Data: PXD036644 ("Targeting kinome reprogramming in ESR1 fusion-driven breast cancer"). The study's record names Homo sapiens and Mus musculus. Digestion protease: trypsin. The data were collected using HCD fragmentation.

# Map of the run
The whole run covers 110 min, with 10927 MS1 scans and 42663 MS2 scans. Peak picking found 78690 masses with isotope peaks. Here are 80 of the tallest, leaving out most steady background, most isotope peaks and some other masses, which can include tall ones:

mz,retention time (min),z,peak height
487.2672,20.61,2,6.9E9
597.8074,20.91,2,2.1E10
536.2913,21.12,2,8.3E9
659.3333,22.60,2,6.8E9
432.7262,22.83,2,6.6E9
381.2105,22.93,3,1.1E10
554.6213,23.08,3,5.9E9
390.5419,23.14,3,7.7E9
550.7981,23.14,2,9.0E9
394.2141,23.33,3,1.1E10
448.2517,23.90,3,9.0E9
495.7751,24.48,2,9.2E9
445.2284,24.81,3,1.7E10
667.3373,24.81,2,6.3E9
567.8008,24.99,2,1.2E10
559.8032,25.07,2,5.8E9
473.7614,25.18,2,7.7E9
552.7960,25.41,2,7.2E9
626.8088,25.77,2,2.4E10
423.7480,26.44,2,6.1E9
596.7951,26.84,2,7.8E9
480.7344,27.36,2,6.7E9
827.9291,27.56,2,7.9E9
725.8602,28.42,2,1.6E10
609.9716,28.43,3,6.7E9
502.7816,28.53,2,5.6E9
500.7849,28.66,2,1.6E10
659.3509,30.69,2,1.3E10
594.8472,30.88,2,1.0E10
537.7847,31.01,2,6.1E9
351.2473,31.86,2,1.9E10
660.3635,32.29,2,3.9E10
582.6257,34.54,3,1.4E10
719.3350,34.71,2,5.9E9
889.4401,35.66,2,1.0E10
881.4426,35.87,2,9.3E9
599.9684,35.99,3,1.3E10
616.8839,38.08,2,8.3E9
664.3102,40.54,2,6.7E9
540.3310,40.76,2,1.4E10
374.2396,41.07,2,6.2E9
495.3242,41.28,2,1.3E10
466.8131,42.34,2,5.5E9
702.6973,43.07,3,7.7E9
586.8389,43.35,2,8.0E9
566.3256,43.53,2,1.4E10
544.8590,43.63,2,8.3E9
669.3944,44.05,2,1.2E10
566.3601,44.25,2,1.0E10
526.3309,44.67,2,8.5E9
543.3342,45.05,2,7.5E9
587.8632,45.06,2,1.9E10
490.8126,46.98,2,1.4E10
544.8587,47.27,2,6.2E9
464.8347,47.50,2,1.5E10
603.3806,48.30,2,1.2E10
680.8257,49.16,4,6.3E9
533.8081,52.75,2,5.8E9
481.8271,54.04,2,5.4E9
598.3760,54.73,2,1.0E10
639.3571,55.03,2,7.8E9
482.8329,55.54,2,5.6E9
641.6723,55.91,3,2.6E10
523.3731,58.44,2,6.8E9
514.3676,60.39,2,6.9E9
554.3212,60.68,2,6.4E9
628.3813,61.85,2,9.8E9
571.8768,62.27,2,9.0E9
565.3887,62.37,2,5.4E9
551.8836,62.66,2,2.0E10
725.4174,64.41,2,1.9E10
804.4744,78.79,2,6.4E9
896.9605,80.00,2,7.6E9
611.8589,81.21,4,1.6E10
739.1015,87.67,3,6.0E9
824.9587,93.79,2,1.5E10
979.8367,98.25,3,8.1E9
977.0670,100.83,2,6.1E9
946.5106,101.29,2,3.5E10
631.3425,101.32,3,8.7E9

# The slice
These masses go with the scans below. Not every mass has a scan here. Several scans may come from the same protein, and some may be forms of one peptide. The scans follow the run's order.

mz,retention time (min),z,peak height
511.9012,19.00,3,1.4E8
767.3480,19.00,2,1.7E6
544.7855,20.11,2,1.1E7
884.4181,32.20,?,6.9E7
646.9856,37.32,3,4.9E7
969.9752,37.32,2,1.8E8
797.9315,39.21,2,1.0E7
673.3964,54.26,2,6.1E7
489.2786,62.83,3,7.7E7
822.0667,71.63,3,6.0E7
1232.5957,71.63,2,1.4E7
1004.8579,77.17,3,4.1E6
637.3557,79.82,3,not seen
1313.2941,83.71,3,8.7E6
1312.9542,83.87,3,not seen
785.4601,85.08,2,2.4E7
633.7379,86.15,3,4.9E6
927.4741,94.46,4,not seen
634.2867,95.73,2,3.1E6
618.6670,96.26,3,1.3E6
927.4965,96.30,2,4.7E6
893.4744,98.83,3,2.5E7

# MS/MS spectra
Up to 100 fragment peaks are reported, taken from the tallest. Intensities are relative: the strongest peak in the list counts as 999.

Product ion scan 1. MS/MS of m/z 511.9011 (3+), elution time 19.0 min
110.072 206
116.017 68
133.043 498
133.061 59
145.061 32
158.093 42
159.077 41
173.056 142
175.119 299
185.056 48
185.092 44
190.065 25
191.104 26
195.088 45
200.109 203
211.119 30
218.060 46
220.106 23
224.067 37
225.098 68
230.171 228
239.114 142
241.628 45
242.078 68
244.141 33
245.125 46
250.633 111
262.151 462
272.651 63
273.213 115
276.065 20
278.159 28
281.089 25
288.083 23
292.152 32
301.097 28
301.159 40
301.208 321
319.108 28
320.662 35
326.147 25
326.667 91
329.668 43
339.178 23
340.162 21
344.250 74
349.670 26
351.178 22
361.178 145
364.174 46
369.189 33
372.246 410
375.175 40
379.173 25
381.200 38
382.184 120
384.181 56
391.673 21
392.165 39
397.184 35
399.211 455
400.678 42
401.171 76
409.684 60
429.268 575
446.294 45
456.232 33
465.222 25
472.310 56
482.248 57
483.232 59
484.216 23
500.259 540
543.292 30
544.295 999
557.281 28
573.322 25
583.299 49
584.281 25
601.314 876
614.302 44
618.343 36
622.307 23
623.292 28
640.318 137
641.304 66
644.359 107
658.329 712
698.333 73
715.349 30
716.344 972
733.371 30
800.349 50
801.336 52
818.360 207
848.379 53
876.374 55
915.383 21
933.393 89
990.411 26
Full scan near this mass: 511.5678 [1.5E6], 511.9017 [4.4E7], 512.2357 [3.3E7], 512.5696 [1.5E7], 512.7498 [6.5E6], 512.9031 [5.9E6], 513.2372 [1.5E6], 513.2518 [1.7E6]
Peptide candidates:
- [TMT6plex]-AAGDGDC[Carbamidomethyl]GTTHSR: confident
Fragment ions: 110.072 (immonium H), 133.043 (immonium C(cam)), 145.061 (int(GD-CO)), 158.093 (y1-NH3), 159.077 (int(GT)), 173.056 (int(GD)), 175.119 (y1), 190.065 (int(C[Carbamidomethyl]G-CO)), 191.104 (y3-H2O^2), 200.109 (y3^2), 211.119 (int(TH-CO)), 218.060 (int(C[Carbamidomethyl]G)), 225.098 (int(HS)), 230.171 (tag ion), 239.114 (int(TH)), 241.628 (y4-H2O^2), 244.141 (y2-H2O), 245.125 (y2-NH3), 250.633 (y4^2), 262.151 (y2), 273.213 (a1), 276.065 (int(DC[Carbamidomethyl])), 288.083 (int(DGD)), 292.152 (y5-H2O^2), 301.097 (int(C[Carbamidomethyl]GT-H2O)), 301.159 (y5^2), 301.208 (b1), 319.108 (int(C[Carbamidomethyl]GT)), 320.662 (y6-H2O^2), 326.147 (int(THS)), 329.668 (y6^2), 340.162 (int(TTH)), 344.250 (a2), 372.246 (b2), 381.200 (y3-H2O), 382.184 (y3-NH3), 397.184 (int(GTTH)), 399.211 (y3), 400.678 (y7-H2O^2), 401.171 (y7-NH3^2), 409.684 (y7^2), 429.268 (b3), 482.248 (y4-H2O), 483.232 (y4-NH3), 500.259 (y4), 544.295 (b4), 573.322 (a5), 584.281 (y5-NH3), 601.314 (b5), 640.318 (y6-H2O), 641.304 (y6-NH3), 658.329 (y6), 698.333 (b6-H2O), 716.344 (b6), 800.349 (y7-H2O), 801.336 (y7-NH3), 818.360 (y7), 848.379 (a7), 876.374 (b7), 915.383 (b8-H2O), 933.393 (b8), 990.411 (y9)

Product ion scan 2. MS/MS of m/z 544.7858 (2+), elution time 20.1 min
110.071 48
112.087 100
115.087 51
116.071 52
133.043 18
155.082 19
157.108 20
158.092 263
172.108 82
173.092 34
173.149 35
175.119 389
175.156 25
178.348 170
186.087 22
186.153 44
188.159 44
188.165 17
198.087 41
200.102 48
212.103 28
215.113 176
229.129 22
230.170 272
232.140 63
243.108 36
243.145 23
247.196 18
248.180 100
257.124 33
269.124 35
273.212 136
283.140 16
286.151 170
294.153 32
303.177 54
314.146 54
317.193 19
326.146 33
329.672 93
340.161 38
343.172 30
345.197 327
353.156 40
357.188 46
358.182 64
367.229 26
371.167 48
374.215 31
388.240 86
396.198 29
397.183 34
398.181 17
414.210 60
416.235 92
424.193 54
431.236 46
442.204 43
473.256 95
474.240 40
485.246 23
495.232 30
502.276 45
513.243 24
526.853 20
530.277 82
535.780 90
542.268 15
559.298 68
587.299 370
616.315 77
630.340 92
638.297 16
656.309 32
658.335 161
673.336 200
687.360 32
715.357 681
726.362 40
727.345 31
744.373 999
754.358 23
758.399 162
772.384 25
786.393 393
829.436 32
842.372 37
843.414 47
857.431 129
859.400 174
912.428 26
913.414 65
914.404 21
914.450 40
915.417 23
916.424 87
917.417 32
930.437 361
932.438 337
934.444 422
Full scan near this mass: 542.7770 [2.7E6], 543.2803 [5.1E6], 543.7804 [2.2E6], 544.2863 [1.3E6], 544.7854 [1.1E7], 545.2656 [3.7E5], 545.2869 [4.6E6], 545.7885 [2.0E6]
Peptide candidates:
- [TMT6plex]-DAGGGAGAAGR: confident
Fragment ions: 112.087 (immonium R-NH3), 157.108 (y1-H2O), 158.092 (y1-NH3), 175.119 (y1), 186.087 (int(AGG)), 200.102 (int(AGA)), 215.113 (y2-NH3), 230.170 (tag ion), 232.140 (y2), 243.108 (int(AGGG)), 257.124 (int(GAGA)), 286.151 (y3-NH3), 303.177 (y3), 345.197 (b1), 357.188 (y4-NH3), 374.215 (y4), 388.240 (a2), 414.210 (y5-NH3), 416.235 (b2), 431.236 (y5), 473.256 (b3), 485.246 (y6-NH3), 502.276 (y6), 530.277 (b4), 535.780 (precursor-H2O^2), 542.268 (y7-NH3), 559.298 (y7), 587.299 (b5), 616.315 (y8), 630.340 (a6), 656.309 (y9-NH3), 658.335 (b6), 673.336 (y9), 687.360 (a7), 715.357 (b7), 727.345 (y10-NH3), 744.373 (y10), 758.399 (a8), 786.393 (b8), 829.436 (a9), 857.431 (b9), 914.450 (b10)

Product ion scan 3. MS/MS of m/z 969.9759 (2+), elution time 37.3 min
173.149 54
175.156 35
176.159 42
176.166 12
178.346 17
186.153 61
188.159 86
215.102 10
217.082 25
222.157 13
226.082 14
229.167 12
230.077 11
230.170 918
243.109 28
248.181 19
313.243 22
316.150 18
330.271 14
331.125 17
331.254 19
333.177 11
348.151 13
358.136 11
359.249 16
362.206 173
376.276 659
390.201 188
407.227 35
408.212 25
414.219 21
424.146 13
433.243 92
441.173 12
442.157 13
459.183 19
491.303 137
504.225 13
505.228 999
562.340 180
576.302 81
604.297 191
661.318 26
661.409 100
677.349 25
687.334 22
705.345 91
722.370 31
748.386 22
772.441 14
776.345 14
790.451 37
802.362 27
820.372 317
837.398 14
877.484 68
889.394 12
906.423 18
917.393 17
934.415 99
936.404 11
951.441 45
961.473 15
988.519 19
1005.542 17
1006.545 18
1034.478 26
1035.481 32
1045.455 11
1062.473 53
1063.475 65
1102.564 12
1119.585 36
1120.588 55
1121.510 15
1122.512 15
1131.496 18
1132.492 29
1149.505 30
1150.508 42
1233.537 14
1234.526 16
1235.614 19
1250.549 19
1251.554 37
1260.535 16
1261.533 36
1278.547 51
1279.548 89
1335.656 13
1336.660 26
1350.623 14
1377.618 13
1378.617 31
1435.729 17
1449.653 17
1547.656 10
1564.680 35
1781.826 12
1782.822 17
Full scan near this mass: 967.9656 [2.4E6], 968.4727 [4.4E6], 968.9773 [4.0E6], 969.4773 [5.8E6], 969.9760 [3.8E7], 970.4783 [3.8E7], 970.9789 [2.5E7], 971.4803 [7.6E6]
Peptide candidates:
- [TMT6plex]-C[Carbamidomethyl]DVTDNQSEVADK[TMT6plex]: confident
Fragment ions: 215.102 (int(DV)), 217.082 (int(TD)), 230.077 (int(DN)), 230.170 (tag ion), 243.109 (int(NQ)), 316.150 (int(DVT)), 331.125 (int(TDN)), 358.136 (int(DNQ)), 359.249 (y1-NH3), 362.206 (a1), 376.276 (y1), 390.201 (b1), 459.183 (int(TDNQ)), 491.303 (y2), 505.228 (b2), 562.340 (y3), 576.302 (a3), 604.297 (b3), 661.409 (y4), 677.349 (a4), 687.334 (b4-H2O), 705.345 (b4), 772.441 (y5-H2O), 790.451 (y5), 802.362 (b5-H2O), 820.372 (b5), 877.484 (y6), 906.423 (a6), 917.393 (b6-NH3), 934.415 (b6), 961.473 (precursor-NH3^2), 988.519 (y7-NH3), 1005.542 (y7), 1006.545 (y7 M+1), 1034.478 (a7), 1035.481 (a7 M+1), 1045.455 (b7-NH3), 1062.473 (b7), 1063.475 (b7 M+1), 1102.564 (y8-NH3), 1119.585 (y8), 1121.510 (a8), 1122.512 (a8 M+1), 1131.496 (b8-H2O), 1149.505 (b8), 1150.508 (b8 M+1), 1250.549 (a9), 1260.535 (b9-H2O), 1261.533 (b9-NH3), 1278.547 (b9), 1335.656 (y10), 1377.618 (b10)

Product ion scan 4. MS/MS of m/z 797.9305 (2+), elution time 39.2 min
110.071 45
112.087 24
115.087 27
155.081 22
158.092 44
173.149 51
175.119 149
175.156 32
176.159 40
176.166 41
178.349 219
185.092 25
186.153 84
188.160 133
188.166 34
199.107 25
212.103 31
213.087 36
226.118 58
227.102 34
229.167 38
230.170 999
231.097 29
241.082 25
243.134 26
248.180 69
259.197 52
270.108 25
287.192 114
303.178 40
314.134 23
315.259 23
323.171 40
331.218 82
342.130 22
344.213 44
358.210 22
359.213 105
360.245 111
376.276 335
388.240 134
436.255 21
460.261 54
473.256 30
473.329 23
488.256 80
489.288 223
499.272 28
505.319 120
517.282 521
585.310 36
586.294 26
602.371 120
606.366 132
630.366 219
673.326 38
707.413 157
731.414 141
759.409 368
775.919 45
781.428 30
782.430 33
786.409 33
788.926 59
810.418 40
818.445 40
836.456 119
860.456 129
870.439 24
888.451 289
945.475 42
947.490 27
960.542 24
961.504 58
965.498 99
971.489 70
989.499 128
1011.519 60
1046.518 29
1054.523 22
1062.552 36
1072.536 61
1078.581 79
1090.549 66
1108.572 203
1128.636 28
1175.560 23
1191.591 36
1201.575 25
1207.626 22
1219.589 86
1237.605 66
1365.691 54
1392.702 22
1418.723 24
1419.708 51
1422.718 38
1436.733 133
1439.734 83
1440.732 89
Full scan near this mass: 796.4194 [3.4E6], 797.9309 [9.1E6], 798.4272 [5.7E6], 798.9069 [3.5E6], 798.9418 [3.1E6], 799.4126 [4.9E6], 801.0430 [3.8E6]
Peptide candidates:
- [TMT6plex]-GTELEETTEK[TMT6plex]: confident
Fragment ions: 213.087 (int(TE-H2O)), 230.170 (tag ion), 231.097 (int(TE)), 243.134 (int(EL)), 259.197 (a1), 287.192 (b1), 360.245 (a2), 376.276 (y1), 388.240 (b2), 489.288 (a3), 499.272 (b3-H2O), 505.319 (y2), 517.282 (b3), 602.371 (a4), 606.366 (y3), 630.366 (b4), 707.413 (y4), 731.414 (a5), 759.409 (b5), 788.926 (precursor-H2O^2), 818.445 (y5-H2O), 836.456 (y5), 860.456 (a6), 870.439 (b6-H2O), 888.451 (b6), 947.490 (y6-H2O), 961.504 (a7), 965.498 (y6), 971.489 (b7-H2O), 989.499 (b7), 1062.552 (a8), 1072.536 (b8-H2O), 1078.581 (y7), 1090.549 (b8), 1191.591 (a9), 1201.575 (b9-H2O), 1207.626 (y8), 1219.589 (b9)
Looks chimeric with: [TMT6plex]-EEPPQLSGPEAGR, charge 2, m/z 798.42; its peaks: 175.119 (y1), 303.178 (y3), 488.256 (b2), 585.310 (b3), 586.294 (y6), 673.326 (y7), 786.409 (y8), 810.418 (b5), 1011.519 (y10), 1108.572 (y11)

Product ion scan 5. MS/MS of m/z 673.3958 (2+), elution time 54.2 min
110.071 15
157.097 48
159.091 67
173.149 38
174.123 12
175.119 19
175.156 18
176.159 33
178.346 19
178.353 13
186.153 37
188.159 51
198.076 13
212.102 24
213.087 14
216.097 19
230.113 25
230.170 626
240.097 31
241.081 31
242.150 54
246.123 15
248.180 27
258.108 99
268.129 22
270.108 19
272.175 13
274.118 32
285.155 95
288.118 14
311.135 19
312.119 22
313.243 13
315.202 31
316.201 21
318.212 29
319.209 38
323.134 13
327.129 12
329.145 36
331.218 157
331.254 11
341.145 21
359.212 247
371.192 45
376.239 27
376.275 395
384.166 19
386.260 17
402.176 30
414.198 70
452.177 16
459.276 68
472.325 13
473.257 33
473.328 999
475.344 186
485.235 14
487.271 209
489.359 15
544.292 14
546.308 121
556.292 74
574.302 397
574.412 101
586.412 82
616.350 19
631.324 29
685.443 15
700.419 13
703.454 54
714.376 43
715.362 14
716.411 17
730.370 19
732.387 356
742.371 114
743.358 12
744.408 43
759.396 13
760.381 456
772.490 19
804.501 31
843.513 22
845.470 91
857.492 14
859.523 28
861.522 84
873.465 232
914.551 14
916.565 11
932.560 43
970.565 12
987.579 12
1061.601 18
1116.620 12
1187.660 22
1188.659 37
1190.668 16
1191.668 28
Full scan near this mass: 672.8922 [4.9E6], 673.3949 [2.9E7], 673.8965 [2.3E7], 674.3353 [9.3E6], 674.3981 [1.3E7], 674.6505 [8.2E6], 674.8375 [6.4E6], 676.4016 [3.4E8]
Peptide candidates:
- [TMT6plex]-EQSWIPK[TMT6plex]: confident
Fragment ions: 159.091 (immonium W), 216.097 (int(QS)), 230.170 (tag ion), 246.123 (int(SW-CO)), 274.118 (int(SW)), 331.218 (a1), 359.212 (b1), 376.275 (y1), 384.166 (int(QSW-H2O)), 402.176 (int(QSW)), 459.276 (a2), 473.328 (y2), 487.271 (b2), 546.308 (a3), 556.292 (b3-H2O), 574.302 (b3), 586.412 (y3), 732.387 (a4), 742.371 (b4-H2O), 743.358 (b4-NH3), 760.381 (b4), 772.490 (y4), 845.470 (a5), 859.523 (y5), 873.465 (b5), 987.579 (y6)

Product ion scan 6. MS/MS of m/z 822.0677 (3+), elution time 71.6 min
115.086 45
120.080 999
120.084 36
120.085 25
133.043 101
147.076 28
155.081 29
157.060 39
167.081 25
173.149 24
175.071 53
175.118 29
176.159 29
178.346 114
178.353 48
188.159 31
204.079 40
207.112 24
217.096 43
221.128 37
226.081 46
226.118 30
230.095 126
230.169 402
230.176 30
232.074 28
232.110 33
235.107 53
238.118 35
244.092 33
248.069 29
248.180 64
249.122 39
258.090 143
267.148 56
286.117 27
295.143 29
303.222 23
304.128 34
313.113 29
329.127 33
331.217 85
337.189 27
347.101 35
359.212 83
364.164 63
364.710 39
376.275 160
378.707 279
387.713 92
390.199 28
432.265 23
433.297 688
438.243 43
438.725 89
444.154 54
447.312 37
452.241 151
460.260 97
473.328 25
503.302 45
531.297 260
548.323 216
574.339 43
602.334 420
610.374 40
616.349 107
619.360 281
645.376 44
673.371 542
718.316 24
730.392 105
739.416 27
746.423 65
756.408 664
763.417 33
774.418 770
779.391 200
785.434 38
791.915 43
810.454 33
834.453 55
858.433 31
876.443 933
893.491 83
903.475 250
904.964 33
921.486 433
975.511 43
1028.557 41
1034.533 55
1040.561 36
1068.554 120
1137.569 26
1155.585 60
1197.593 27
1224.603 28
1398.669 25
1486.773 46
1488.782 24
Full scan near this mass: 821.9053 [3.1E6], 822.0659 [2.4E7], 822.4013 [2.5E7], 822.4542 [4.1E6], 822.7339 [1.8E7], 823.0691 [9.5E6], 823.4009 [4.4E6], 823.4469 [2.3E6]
Peptide candidates:
- [TMT6plex]-ETAAATFFSSSC[Carbamidomethyl]VPC[Carbamidomethyl]ADGK[TMT6plex]: confident
Fragment ions: 120.080 (immonium F), 133.043 (immonium C(cam)), 147.076 (int(SS-CO)), 157.060 (int(SS-H2O)), 175.071 (int(SS)), 204.079 (int(C[Carbamidomethyl]A-CO)), 207.112 (int(FS-CO)), 217.096 (int(FS-H2O)), 221.128 (int(TF-CO)), 230.095 (int(PC[Carbamidomethyl]-CO)), 230.169 (tag ion), 232.074 (int(C[Carbamidomethyl]A)), 235.107 (int(FS)), 244.092 (int(ADG)), 248.069 (int(SC[Carbamidomethyl])), 249.122 (int(TF)), 258.090 (int(PC[Carbamidomethyl])), 267.148 (int(FF-CO)), 295.143 (int(FF)), 329.127 (int(PC[Carbamidomethyl]A)), 331.217 (a1), 347.101 (int(C[Carbamidomethyl]AD)), 359.212 (b1), 376.275 (y1), 390.199 (y5^2), 432.265 (a2), 433.297 (y2), 438.725 (y6^2), 444.154 (int(PC[Carbamidomethyl]AD)), 460.260 (b2), 503.302 (a3), 531.297 (b3), 548.323 (y3), 574.339 (a4), 602.334 (b4), 619.360 (y4), 645.376 (a5), 673.371 (b5), 746.423 (a6), 756.408 (b6-H2O), 774.418 (b6), 779.391 (y5), 858.433 (y6-H2O), 876.443 (y6), 893.491 (a7), 903.475 (b7-H2O), 921.486 (b7), 975.511 (y7), 1040.561 (a8), 1068.554 (b8), 1137.569 (b9-H2O), 1155.585 (b9), 1224.603 (b10-H2O)

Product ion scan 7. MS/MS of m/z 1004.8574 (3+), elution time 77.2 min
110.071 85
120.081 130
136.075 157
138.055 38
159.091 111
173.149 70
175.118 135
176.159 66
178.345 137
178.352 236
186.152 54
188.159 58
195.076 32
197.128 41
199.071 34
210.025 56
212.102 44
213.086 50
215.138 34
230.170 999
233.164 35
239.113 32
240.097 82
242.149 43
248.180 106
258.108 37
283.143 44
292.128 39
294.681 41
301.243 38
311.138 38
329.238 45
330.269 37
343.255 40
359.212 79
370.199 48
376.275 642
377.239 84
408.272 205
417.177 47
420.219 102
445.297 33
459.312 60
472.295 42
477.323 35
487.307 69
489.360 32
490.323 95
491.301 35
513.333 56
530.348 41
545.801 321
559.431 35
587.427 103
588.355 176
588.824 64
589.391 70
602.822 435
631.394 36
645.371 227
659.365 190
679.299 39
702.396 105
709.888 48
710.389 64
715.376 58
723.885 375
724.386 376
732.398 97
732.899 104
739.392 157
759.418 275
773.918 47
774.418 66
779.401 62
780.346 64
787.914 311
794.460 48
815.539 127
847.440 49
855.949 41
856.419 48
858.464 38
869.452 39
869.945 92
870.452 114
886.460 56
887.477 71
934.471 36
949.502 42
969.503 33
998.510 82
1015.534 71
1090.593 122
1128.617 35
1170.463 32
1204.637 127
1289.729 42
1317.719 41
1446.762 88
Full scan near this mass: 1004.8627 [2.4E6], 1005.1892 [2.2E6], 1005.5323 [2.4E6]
Peptide candidates:
- [TMT6plex]-K[TMT6plex]IDC[Carbamidomethyl]DNLEQYFIQQGGGPDK[TMT6plex]: confident
Fragment ions: 120.081 (immonium F), 136.075 (immonium Y), 212.102 (int(GGP)), 213.086 (int(PD)), 230.170 (tag ion), 240.097 (int(EQ-H2O)), 242.149 (int(IQ)), 258.108 (int(EQ)), 283.143 (int(YF-CO)), 292.128 (int(QY)), 294.681 (y3^2), 311.138 (int(YF)), 376.275 (y1), 408.272 (b3^2), 491.301 (y2), 545.801 (b5^2), 559.431 (a1), 587.427 (b1), 588.355 (y3), 602.822 (b6^2), 645.371 (y4), 659.365 (b7^2), 702.396 (y5), 715.376 (b8-NH3^2), 723.885 (b8^2), 724.386 (b8^2 M+1), 759.418 (y6), 779.401 (b9-NH3^2), 787.914 (b9^2), 815.539 (b3), 869.452 (b10^2), 870.452 (y7-NH3), 887.477 (y7), 934.471 (b11-NH3^2), 998.510 (y8-NH3), 1015.534 (y8), 1090.593 (b5), 1128.617 (y9), 1204.637 (b6), 1289.729 (a7), 1317.719 (b7), 1446.762 (b8)

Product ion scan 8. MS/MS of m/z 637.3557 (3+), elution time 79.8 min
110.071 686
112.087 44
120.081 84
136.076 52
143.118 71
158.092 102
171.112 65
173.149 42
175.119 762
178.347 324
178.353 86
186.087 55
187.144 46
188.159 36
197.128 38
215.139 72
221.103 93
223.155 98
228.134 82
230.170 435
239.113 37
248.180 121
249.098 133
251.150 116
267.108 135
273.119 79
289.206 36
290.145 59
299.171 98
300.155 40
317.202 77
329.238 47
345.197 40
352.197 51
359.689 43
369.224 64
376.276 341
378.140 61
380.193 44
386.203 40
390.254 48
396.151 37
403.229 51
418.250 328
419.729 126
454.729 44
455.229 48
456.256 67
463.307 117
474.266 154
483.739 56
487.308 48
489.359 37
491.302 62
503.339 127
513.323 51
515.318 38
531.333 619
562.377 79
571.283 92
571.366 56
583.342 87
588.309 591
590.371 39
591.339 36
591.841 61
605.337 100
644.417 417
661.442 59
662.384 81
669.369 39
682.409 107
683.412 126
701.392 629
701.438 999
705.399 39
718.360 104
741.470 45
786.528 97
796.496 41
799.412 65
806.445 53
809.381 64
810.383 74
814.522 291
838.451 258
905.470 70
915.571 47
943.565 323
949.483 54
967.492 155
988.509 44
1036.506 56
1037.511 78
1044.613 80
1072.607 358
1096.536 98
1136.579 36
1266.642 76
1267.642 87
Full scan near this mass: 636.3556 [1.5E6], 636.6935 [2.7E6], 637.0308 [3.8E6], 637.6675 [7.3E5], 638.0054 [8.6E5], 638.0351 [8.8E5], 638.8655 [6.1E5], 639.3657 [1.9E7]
Peptide candidates:
- [TMT6plex]-STLLGLEEHLNALDR: confident
Fragment ions: 110.071 (immonium H), 112.087 (immonium R-NH3), 143.118 (int(LG-CO)), 158.092 (y1-NH3), 171.112 (int(LG)), 175.119 (y1), 186.087 (int(NA)), 187.144 (int(TL-CO)), 197.128 (int(TL-H2O)), 215.139 (int(TL)), 223.155 (int(HL-CO)), 228.134 (int(LN)), 230.170 (tag ion), 239.113 (int(EH-CO)), 249.098 (int(EH-H2O)), 251.150 (int(HL)), 267.108 (int(EH)), 273.119 (y2-NH3), 289.206 (a1), 290.145 (y2), 299.171 (int(LNA)), 300.155 (int(GLE)), 317.202 (b1), 378.140 (int(EEH-H2O)), 380.193 (int(EHL)), 386.203 (y3-NH3), 390.254 (a2), 396.151 (int(EEH)), 403.229 (y3), 418.250 (b2), 419.729 (y7^2), 456.256 (y4-H2O), 474.266 (y4), 503.339 (a3), 513.323 (b3-H2O), 531.333 (b3), 571.283 (y5-NH3), 588.309 (y5), 605.337 (b9^2), 644.417 (b4), 701.392 (y6), 701.438 (b5), 786.528 (a6), 814.522 (b6), 838.451 (y7), 915.571 (a7), 943.565 (b7), 949.483 (y8-H2O), 967.492 (y8), 1044.613 (a8), 1072.607 (b8), 1096.536 (y9), 1266.642 (y11), 1267.642 (y11 M+1)

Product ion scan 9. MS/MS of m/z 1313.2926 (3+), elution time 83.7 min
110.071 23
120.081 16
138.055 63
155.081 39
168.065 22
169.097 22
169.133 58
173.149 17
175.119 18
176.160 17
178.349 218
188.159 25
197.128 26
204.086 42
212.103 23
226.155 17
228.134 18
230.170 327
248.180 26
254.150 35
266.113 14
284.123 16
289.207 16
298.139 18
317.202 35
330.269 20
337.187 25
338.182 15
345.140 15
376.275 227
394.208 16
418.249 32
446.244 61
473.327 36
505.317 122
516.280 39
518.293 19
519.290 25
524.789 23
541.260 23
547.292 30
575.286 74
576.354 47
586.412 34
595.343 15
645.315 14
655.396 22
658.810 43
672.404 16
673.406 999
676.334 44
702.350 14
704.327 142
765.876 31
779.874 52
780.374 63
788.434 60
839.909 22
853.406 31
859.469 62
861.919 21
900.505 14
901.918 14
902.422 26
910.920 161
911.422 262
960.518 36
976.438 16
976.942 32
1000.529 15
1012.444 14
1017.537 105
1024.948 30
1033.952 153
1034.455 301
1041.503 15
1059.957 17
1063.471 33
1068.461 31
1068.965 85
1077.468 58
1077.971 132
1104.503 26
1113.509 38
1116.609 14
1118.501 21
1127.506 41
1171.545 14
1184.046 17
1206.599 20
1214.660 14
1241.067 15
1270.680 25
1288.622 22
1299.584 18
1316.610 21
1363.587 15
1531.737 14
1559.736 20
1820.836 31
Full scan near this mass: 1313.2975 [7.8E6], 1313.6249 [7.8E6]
Peptide candidates:
- [TMT6plex]-SEEEPTREELEFDMDSVIN[Deamidated]GEGPVGTADPAEK[TMT6plex] with an M+1 precursor: leaning
- [TMT6plex]-SEEEPTREELEFDMDSVINGEGPVGTADPAEK[TMT6plex] with an M+2 precursor: doubtful
Fragment ions (first sequence): 120.081 (immonium F), 155.081 (int(GP)), 169.097 (int(PA)), 169.133 (int(PV-CO)), 197.128 (int(PV)), 230.170 (tag ion), 254.150 (int(GPV)), 266.113 (int(EGP-H2O)), 284.123 (int(EGP)), 289.207 (a1), 298.139 (int(PAE)), 317.202 (b1), 345.140 (int(GTAD)), 376.275 (y1), 418.249 (a2), 446.244 (b2), 505.317 (y2), 541.260 (int(PVGTAD)), 547.292 (a3), 575.286 (b3), 576.354 (y3), 655.396 (y4-H2O), 658.810 (b9^2), 673.406 (y4), 676.334 (a4), 704.327 (b4), 779.874 (b11^2), 780.374 (b11^2 M+1), 788.434 (y5), 853.406 (b12^2), 859.469 (y6), 901.918 (b13-H2O^2), 902.422 (b6), 910.920 (b13^2), 911.422 (b13^2 M+1), 960.518 (y7), 976.438 (b14^2), 976.942 (b14^2 M+1), 1017.537 (y8), 1024.948 (b15-H2O^2), 1033.952 (b15^2), 1034.455 (b15^2 M+1), 1041.503 (b7-NH3), 1068.461 (b16-H2O^2), 1068.965 (b16-NH3^2), 1077.468 (b16^2), 1077.971 (b16^2 M+1), 1116.609 (y9), 1241.067 (b19^2), 1270.680 (y11), 1288.622 (a9), 1299.584 (b9-NH3), 1316.610 (b9), 1559.736 (y27-H2O^2), 1820.836 (b13)

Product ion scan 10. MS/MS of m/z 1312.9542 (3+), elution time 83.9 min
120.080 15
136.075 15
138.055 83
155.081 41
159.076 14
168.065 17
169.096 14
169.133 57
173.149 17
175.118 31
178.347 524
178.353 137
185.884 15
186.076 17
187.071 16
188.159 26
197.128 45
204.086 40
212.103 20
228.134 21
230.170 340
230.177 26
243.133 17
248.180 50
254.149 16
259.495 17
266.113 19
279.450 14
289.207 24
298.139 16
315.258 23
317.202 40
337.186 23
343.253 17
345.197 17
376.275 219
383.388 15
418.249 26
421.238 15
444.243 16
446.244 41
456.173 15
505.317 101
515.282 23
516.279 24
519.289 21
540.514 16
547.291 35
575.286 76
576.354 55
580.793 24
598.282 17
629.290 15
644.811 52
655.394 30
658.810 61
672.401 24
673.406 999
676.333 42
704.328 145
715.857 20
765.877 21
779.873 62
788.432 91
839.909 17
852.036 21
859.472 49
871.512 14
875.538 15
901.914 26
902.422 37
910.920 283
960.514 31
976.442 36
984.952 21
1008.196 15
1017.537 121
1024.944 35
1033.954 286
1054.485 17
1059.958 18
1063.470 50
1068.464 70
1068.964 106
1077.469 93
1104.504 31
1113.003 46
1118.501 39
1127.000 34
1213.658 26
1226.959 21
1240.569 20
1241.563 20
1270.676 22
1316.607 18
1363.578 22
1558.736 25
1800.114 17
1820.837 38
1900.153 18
Peptide candidates:
- [TMT6plex]-SEEEPTREELEFDMDSVIN[Deamidated]GEGPVGTADPAEK[TMT6plex]: tentative
- [TMT6plex]-SEEEPTREELEFDMDSVINGEGPVGTADPAEK[TMT6plex] with an M+1 precursor: doubtful
Fragment ions (first sequence): 120.080 (immonium F), 155.081 (int(GP)), 159.076 (int(GT)), 169.096 (int(PA)), 169.133 (int(PV-CO)), 187.071 (int(GE)), 197.128 (int(PV)), 230.170 (tag ion), 243.133 (int(EL)), 254.149 (int(GPV)), 289.207 (a1), 298.139 (int(PAE)), 317.202 (b1), 376.275 (y1), 418.249 (a2), 446.244 (b2), 505.317 (y2), 547.291 (a3), 575.286 (b3), 576.354 (y3), 655.394 (y4-H2O), 658.810 (b9^2), 673.406 (y4), 676.333 (a4), 704.328 (b4), 779.873 (b11^2), 788.432 (y5), 859.472 (y6), 901.914 (b13-H2O^2), 902.422 (b6), 910.920 (b13^2), 960.514 (y7), 976.442 (b14^2), 1017.537 (y8), 1024.944 (b15-H2O^2), 1033.954 (b15^2), 1068.464 (b16-H2O^2), 1068.964 (b16-NH3^2), 1077.469 (b16^2), 1127.000 (b17^2), 1213.658 (y10), 1270.676 (y11), 1316.607 (b9), 1558.736 (b11), 1820.837 (b13)

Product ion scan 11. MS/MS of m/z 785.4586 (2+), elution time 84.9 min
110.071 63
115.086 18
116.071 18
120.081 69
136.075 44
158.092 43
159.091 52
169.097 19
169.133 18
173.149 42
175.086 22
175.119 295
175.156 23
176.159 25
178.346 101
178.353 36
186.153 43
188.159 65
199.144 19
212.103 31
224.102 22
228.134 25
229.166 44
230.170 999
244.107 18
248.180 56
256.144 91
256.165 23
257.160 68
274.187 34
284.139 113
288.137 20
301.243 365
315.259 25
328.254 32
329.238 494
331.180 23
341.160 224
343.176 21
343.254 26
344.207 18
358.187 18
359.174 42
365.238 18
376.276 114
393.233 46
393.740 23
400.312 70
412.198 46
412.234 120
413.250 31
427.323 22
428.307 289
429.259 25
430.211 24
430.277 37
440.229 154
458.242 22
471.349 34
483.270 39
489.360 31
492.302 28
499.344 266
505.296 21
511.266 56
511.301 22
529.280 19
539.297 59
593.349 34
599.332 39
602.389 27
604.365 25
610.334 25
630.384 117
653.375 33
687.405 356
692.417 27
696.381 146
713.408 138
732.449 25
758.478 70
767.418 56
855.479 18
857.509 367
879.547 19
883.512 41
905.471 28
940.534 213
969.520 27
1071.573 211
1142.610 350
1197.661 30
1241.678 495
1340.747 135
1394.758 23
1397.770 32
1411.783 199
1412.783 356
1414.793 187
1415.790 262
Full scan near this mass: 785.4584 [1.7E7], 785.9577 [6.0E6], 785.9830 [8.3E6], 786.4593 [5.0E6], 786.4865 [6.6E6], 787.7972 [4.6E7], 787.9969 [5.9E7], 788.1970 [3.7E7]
Peptide candidates:
- [TMT6plex]-VVAMGVAPWGVVR: confident
Fragment ions: 158.092 (y1-NH3), 159.091 (immonium W), 169.097 (int(AP)), 175.119 (y1), 199.144 (int(VV)), 228.134 (int(GVA)), 230.170 (tag ion), 244.107 (int(WG)), 256.144 (int(PW-CO)), 256.165 (int(GVV)), 257.160 (y2-NH3), 274.187 (y2), 284.139 (int(PW)), 288.137 (int(MGV)), 301.243 (a1), 329.238 (b1), 341.160 (int(PWG)), 343.176 (int(WGV)), 359.174 (int(VAMG)), 400.312 (a2), 412.198 (int(APWG)), 413.250 (y4-NH3), 428.307 (b2), 430.277 (y4), 440.229 (int(PWGV)), 471.349 (a3), 499.344 (b3), 539.297 (int(PWGVV)), 599.332 (y5-NH3), 602.389 (a4), 630.384 (b4), 687.405 (b5), 696.381 (y6-NH3), 713.408 (y6), 767.418 (y7-NH3), 857.509 (b7), 883.512 (y8), 940.534 (y9), 1071.573 (y10), 1142.610 (y11), 1197.661 (b10), 1241.678 (y12)
Looks chimeric with: [TMT6plex]-YVTVYNLIK[TMT6plex], charge 2, m/z 785.98; its peaks: 376.276 (y1), 489.360 (y2), 492.302 (b2), 593.349 (b3), 692.417 (b4), 855.479 (b5), 879.547 (y5), 969.520 (b6)

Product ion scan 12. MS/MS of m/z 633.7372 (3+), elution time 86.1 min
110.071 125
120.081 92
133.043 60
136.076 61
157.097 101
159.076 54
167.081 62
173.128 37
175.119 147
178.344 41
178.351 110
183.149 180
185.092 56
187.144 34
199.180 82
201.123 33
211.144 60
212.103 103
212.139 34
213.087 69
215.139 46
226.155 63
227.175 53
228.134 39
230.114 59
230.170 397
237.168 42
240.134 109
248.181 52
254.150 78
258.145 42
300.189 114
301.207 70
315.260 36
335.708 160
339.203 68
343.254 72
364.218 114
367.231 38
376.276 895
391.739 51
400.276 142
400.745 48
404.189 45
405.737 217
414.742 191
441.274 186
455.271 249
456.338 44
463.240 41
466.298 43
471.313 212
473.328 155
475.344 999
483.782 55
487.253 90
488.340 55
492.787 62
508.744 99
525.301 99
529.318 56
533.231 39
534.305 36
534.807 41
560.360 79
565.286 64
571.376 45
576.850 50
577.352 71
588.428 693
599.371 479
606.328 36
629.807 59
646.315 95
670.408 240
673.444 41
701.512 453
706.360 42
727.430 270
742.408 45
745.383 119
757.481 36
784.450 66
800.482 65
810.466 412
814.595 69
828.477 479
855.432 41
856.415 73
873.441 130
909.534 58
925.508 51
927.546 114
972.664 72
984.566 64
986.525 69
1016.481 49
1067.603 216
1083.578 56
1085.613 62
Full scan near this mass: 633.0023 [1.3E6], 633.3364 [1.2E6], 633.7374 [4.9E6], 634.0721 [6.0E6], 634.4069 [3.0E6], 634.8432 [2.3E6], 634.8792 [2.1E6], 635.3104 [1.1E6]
Peptide candidates:
- [TMT6plex]-AVAQAGTVGTLLIVK[TMT6plex]: confident
Fragment ions: 157.097 (int(VG)), 159.076 (int(GT)), 173.128 (int(TV-CO)), 187.144 (int(TL-CO)), 199.180 (int(LL-CO)), 201.123 (int(TV)), 212.103 (int(AGT-H2O)), 215.139 (int(TL)), 227.175 (int(LL)), 230.114 (int(AGT)), 230.170 (tag ion), 240.134 (int(GTV-H2O)), 258.145 (int(GTV)), 301.207 (b1), 376.276 (y1), 400.276 (b2), 471.313 (b3), 475.344 (y2), 571.376 (a4), 588.428 (y3), 599.371 (b4), 670.408 (b5), 701.512 (y4), 727.430 (b6), 800.482 (a7), 810.466 (b7-H2O), 814.595 (y5), 828.477 (b7), 909.534 (b8-H2O), 927.546 (b8), 972.664 (y7), 984.566 (b9), 1067.603 (b10-H2O), 1085.613 (b10)

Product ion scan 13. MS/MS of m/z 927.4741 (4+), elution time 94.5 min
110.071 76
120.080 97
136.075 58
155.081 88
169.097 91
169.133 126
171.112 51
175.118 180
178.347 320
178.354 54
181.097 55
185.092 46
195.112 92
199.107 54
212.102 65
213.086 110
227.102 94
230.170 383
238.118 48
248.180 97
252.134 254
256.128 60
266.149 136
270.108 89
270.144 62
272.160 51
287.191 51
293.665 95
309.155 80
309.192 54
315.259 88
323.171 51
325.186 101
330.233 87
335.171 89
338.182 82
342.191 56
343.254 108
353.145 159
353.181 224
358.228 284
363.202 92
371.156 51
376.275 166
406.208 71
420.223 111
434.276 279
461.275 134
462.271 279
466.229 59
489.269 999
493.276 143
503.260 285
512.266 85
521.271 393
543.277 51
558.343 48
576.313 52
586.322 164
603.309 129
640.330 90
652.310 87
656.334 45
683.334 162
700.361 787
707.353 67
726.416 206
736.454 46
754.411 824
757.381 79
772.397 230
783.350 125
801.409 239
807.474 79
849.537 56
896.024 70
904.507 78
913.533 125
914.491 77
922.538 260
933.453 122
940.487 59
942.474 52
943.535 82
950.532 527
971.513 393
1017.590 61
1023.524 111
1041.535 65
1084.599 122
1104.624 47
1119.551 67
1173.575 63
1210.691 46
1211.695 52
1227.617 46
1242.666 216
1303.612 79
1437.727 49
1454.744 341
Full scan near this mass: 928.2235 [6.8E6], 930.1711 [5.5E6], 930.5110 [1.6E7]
Peptide candidates:
- [TMT6plex]-GAMPPAPVPPGTPAPPGPATMMPDGTLGLTPPTTER: fairly confident
Fragment ions: 155.081 (int(PG)), 169.097 (int(PA)), 171.112 (int(LG)), 175.118 (y1), 181.097 (int(TP-H2O)), 185.092 (int(PD-CO)), 195.112 (int(PP)), 199.107 (int(TP)), 213.086 (int(PD)), 230.170 (tag ion), 238.118 (int(PGT-H2O)), 252.134 (int(PPG)), 256.128 (int(PGT)), 266.149 (int(PPA)), 270.108 (int(PDG)), 270.144 (int(TPA)), 272.160 (int(GTL)), 287.191 (b1), 323.171 (int(APPG)), 330.233 (a2), 353.181 (int(PPGT)), 358.228 (b2), 363.202 (int(PPAP)), 371.156 (int(PDGT)), 420.223 (int(PAPPG)), 461.275 (a3), 462.271 (int(PPAPV)), 489.269 (b3), 521.271 (int(PPGTPA)), 586.322 (b4), 603.309 (y5), 683.334 (y6-NH3), 700.361 (y6), 726.416 (a6), 754.411 (b6), 801.409 (y7), 914.491 (y8), 922.538 (a8), 950.532 (b8), 971.513 (y9), 1084.599 (y10), 1242.666 (y12), 1437.727 (y14-NH3), 1454.744 (y14)

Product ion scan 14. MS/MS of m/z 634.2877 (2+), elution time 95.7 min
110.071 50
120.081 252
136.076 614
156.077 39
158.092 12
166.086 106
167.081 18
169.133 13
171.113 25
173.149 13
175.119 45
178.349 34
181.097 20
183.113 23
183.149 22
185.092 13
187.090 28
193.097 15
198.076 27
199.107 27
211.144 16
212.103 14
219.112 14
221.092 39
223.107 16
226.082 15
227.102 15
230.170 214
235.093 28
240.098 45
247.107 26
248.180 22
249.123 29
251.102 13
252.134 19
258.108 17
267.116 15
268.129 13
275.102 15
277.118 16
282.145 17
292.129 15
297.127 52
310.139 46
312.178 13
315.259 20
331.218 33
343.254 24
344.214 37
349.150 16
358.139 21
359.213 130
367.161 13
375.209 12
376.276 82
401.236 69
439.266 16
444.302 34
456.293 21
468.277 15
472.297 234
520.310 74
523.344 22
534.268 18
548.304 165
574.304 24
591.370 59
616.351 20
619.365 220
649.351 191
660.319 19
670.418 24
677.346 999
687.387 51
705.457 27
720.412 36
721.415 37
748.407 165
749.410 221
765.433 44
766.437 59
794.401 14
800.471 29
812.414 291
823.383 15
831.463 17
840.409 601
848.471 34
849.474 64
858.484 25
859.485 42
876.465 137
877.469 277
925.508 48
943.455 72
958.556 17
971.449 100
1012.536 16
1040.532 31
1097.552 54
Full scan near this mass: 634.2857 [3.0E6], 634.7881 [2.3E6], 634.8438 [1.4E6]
Peptide candidates:
- [TMT6plex]-NGFEYMMF: confident
Fragment ions: 120.081 (immonium F), 136.076 (immonium Y), 166.086 (y1), 230.170 (tag ion), 249.123 (int(FE-CO)), 277.118 (int(FE)), 297.127 (y2), 344.214 (b1), 401.236 (b2), 520.310 (a3), 548.304 (b3), 649.351 (a4), 660.319 (b4-NH3), 677.346 (b4), 812.414 (a5), 823.383 (b5-NH3), 840.409 (b5), 943.455 (a6), 971.449 (b6)

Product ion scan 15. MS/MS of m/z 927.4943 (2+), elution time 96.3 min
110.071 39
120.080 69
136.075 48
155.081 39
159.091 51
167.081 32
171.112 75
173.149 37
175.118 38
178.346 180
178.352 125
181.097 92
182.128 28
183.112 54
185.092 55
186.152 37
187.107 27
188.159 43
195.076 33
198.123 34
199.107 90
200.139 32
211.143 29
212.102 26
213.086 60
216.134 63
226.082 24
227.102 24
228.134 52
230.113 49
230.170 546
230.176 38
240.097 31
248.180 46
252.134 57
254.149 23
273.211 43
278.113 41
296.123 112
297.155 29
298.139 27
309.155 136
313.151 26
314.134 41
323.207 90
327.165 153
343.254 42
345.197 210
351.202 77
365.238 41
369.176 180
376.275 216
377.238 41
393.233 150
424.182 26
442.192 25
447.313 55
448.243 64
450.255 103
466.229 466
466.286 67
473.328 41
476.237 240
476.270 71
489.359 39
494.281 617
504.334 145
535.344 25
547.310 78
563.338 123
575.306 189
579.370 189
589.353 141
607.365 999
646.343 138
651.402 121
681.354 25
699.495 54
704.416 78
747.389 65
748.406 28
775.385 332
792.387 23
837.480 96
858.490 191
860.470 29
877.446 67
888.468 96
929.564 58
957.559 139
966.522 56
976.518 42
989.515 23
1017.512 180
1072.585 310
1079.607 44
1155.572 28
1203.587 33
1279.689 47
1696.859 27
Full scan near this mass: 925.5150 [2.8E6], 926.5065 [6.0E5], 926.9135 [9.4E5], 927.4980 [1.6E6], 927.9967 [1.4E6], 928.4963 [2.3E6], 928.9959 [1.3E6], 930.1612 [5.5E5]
Peptide candidates:
- [TMT6plex]-DMVAEIEWFGAK[TMT6plex]: confident
Fragment ions: 120.080 (immonium F), 159.091 (immonium W), 230.170 (tag ion), 345.197 (b1), 376.275 (y1), 447.313 (y2), 448.243 (a2), 476.237 (b2), 504.334 (y3), 547.310 (a3), 575.306 (b3), 646.343 (b4), 651.402 (y4), 747.389 (a5), 775.385 (b5), 837.480 (y5), 860.470 (a6), 888.468 (b6), 966.522 (y6), 989.515 (a7), 1017.512 (b7), 1079.607 (y7), 1203.587 (b8), 1279.689 (y9)

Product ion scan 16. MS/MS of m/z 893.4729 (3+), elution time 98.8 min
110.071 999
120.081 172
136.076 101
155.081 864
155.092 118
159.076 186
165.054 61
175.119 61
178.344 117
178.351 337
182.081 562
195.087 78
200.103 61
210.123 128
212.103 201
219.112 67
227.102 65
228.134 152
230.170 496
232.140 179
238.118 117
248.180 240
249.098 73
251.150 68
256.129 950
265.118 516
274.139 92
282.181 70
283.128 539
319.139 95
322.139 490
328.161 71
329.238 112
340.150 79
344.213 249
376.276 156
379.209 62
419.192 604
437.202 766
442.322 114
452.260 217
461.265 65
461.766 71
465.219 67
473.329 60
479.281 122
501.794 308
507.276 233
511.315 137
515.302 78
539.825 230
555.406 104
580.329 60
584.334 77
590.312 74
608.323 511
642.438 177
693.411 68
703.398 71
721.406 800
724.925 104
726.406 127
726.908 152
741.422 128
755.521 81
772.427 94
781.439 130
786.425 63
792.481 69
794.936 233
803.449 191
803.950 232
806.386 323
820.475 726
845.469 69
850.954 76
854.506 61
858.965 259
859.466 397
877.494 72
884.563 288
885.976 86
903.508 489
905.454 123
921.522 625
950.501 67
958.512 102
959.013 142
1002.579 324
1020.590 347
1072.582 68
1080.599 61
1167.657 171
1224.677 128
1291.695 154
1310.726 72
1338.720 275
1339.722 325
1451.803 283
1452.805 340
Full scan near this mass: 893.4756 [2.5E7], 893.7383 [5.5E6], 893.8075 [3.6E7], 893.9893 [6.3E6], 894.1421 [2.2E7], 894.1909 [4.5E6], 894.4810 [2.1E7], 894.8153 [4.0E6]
Peptide candidates:
- [TMT6plex]-NYTLVTVFGNLHQAQLGGVPGTY: confident
Fragment ions: 110.071 (immonium H), 120.081 (immonium F), 136.076 (immonium Y), 155.081 (int(PG)), 159.076 (int(GT)), 182.081 (y1), 200.103 (int(QA)), 228.134 (int(NL)), 230.170 (tag ion), 238.118 (int(PGT-H2O)), 251.150 (int(LH)), 256.129 (int(PGT)), 265.118 (y2-H2O), 283.128 (y2), 319.139 (int(FGN)), 322.139 (y3-H2O), 328.161 (int(QAQ)), 340.150 (y3), 344.213 (b1), 379.209 (int(LHQ)), 419.192 (y4-H2O), 437.202 (y4), 465.219 (int(HQAQ)), 479.281 (a2), 507.276 (b2), 580.329 (a3), 590.312 (b3-H2O), 608.323 (b3), 693.411 (a4), 703.398 (b4-H2O), 721.406 (b4), 786.425 (b12-NH3^2), 792.481 (a5), 794.936 (b12^2), 803.449 (b5-NH3), 820.475 (b5), 858.965 (b13^2), 859.466 (b13^2 M+1), 885.976 (b14-NH3^2), 903.508 (b6-H2O), 921.522 (b6), 958.512 (b15^2), 959.013 (b15^2 M+1), 1002.579 (b7-H2O), 1020.590 (b7), 1167.657 (b8), 1224.677 (b9), 1310.726 (a10), 1338.720 (b10), 1339.722 (b10 M+1), 1451.803 (b11), 1452.805 (b11 M+1)

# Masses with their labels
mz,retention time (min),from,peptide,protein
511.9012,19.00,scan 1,[TMT6plex]-AAGDGDC[Carbamidomethyl]GTTHSR,TKFC
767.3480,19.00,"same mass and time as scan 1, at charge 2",[TMT6plex]-AAGDGDC[Carbamidomethyl]GTTHSR,TKFC
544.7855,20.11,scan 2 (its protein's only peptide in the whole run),[TMT6plex]-DAGGGAGAAGR,PRMT9 (rests on one peptide)
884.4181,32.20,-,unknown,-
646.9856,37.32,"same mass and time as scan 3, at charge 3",[TMT6plex]-C[Carbamidomethyl]DVTDNQSEVADK[TMT6plex],NUP93
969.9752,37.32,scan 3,[TMT6plex]-C[Carbamidomethyl]DVTDNQSEVADK[TMT6plex],NUP93
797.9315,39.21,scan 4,[TMT6plex]-GTELEETTEK[TMT6plex],Apobr
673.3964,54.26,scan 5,[TMT6plex]-EQSWIPK[TMT6plex],TRPM4
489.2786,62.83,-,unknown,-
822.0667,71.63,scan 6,[TMT6plex]-ETAAATFFSSSC[Carbamidomethyl]VPC[Carbamidomethyl]ADGK[TMT6plex],Inhca
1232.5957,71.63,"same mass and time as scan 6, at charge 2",[TMT6plex]-ETAAATFFSSSC[Carbamidomethyl]VPC[Carbamidomethyl]ADGK[TMT6plex],Inhca
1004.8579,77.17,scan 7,[TMT6plex]-K[TMT6plex]IDC[Carbamidomethyl]DNLEQYFIQQGGGPDK[TMT6plex],DDX1
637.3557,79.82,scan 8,[TMT6plex]-STLLGLEEHLNALDR,TKFC
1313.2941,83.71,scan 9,[TMT6plex]-SEEEPTREELEFDMDSVIN[Deamidated]GEGPVGTADPAEK[TMT6plex] with an M+1 precursor (uncertain),TRPM4
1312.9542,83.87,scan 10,[TMT6plex]-SEEEPTREELEFDMDSVIN[Deamidated]GEGPVGTADPAEK[TMT6plex] (uncertain),TRPM4
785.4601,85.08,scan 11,[TMT6plex]-VVAMGVAPWGVVR,TRPM4
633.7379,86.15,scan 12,[TMT6plex]-AVAQAGTVGTLLIVK[TMT6plex],TKFC
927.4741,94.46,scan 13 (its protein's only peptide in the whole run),[TMT6plex]-GAMPPAPVPPGTPAPPGPATMMPDGTLGLTPPTTER,Nono (rests on one peptide)
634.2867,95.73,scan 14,[TMT6plex]-NGFEYMMF,Inhca
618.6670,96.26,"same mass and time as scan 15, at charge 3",[TMT6plex]-DMVAEIEWFGAK[TMT6plex],Apobr
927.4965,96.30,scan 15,[TMT6plex]-DMVAEIEWFGAK[TMT6plex],Apobr
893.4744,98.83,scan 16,[TMT6plex]-NYTLVTVFGNLHQAQLGGVPGTY,NUP93

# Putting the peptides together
- Scans 1, 8 and 12: 3 peptides of Triokinase/FMN cyclase (TKFC, Q3LXA3). These scans cover residues 95-109 and 383-410 of its 575 residues.
- Scans 3 and 16: 2 peptides of Nuclear pore complex protein Nup93 (NUP93, Q8N1F7). These scans cover residues 268-290 and 397-409 of its 819 residues.
- Scans 4 and 15: 2 peptides of Apolipoprotein B receptor (Apobr, Q8VBT6, Mus musculus). These scans cover residues 222-233 and 679-688 of its 942 residues.
- Scans 5, 9, 10 and 11: 3 peptides of Transient receptor potential cation channel subfamily M member 4 (TRPM4, Q8TD43). These scans cover residues 7-13, 183-195 and 713-744 of its 1214 residues.
- Scans 6 and 14: 2 peptides of Inhibitor of carbonic anhydrase (Inhca, Q9DBD0, Mus musculus). These scans cover residues 161-179 and 633-640 of its 700 residues.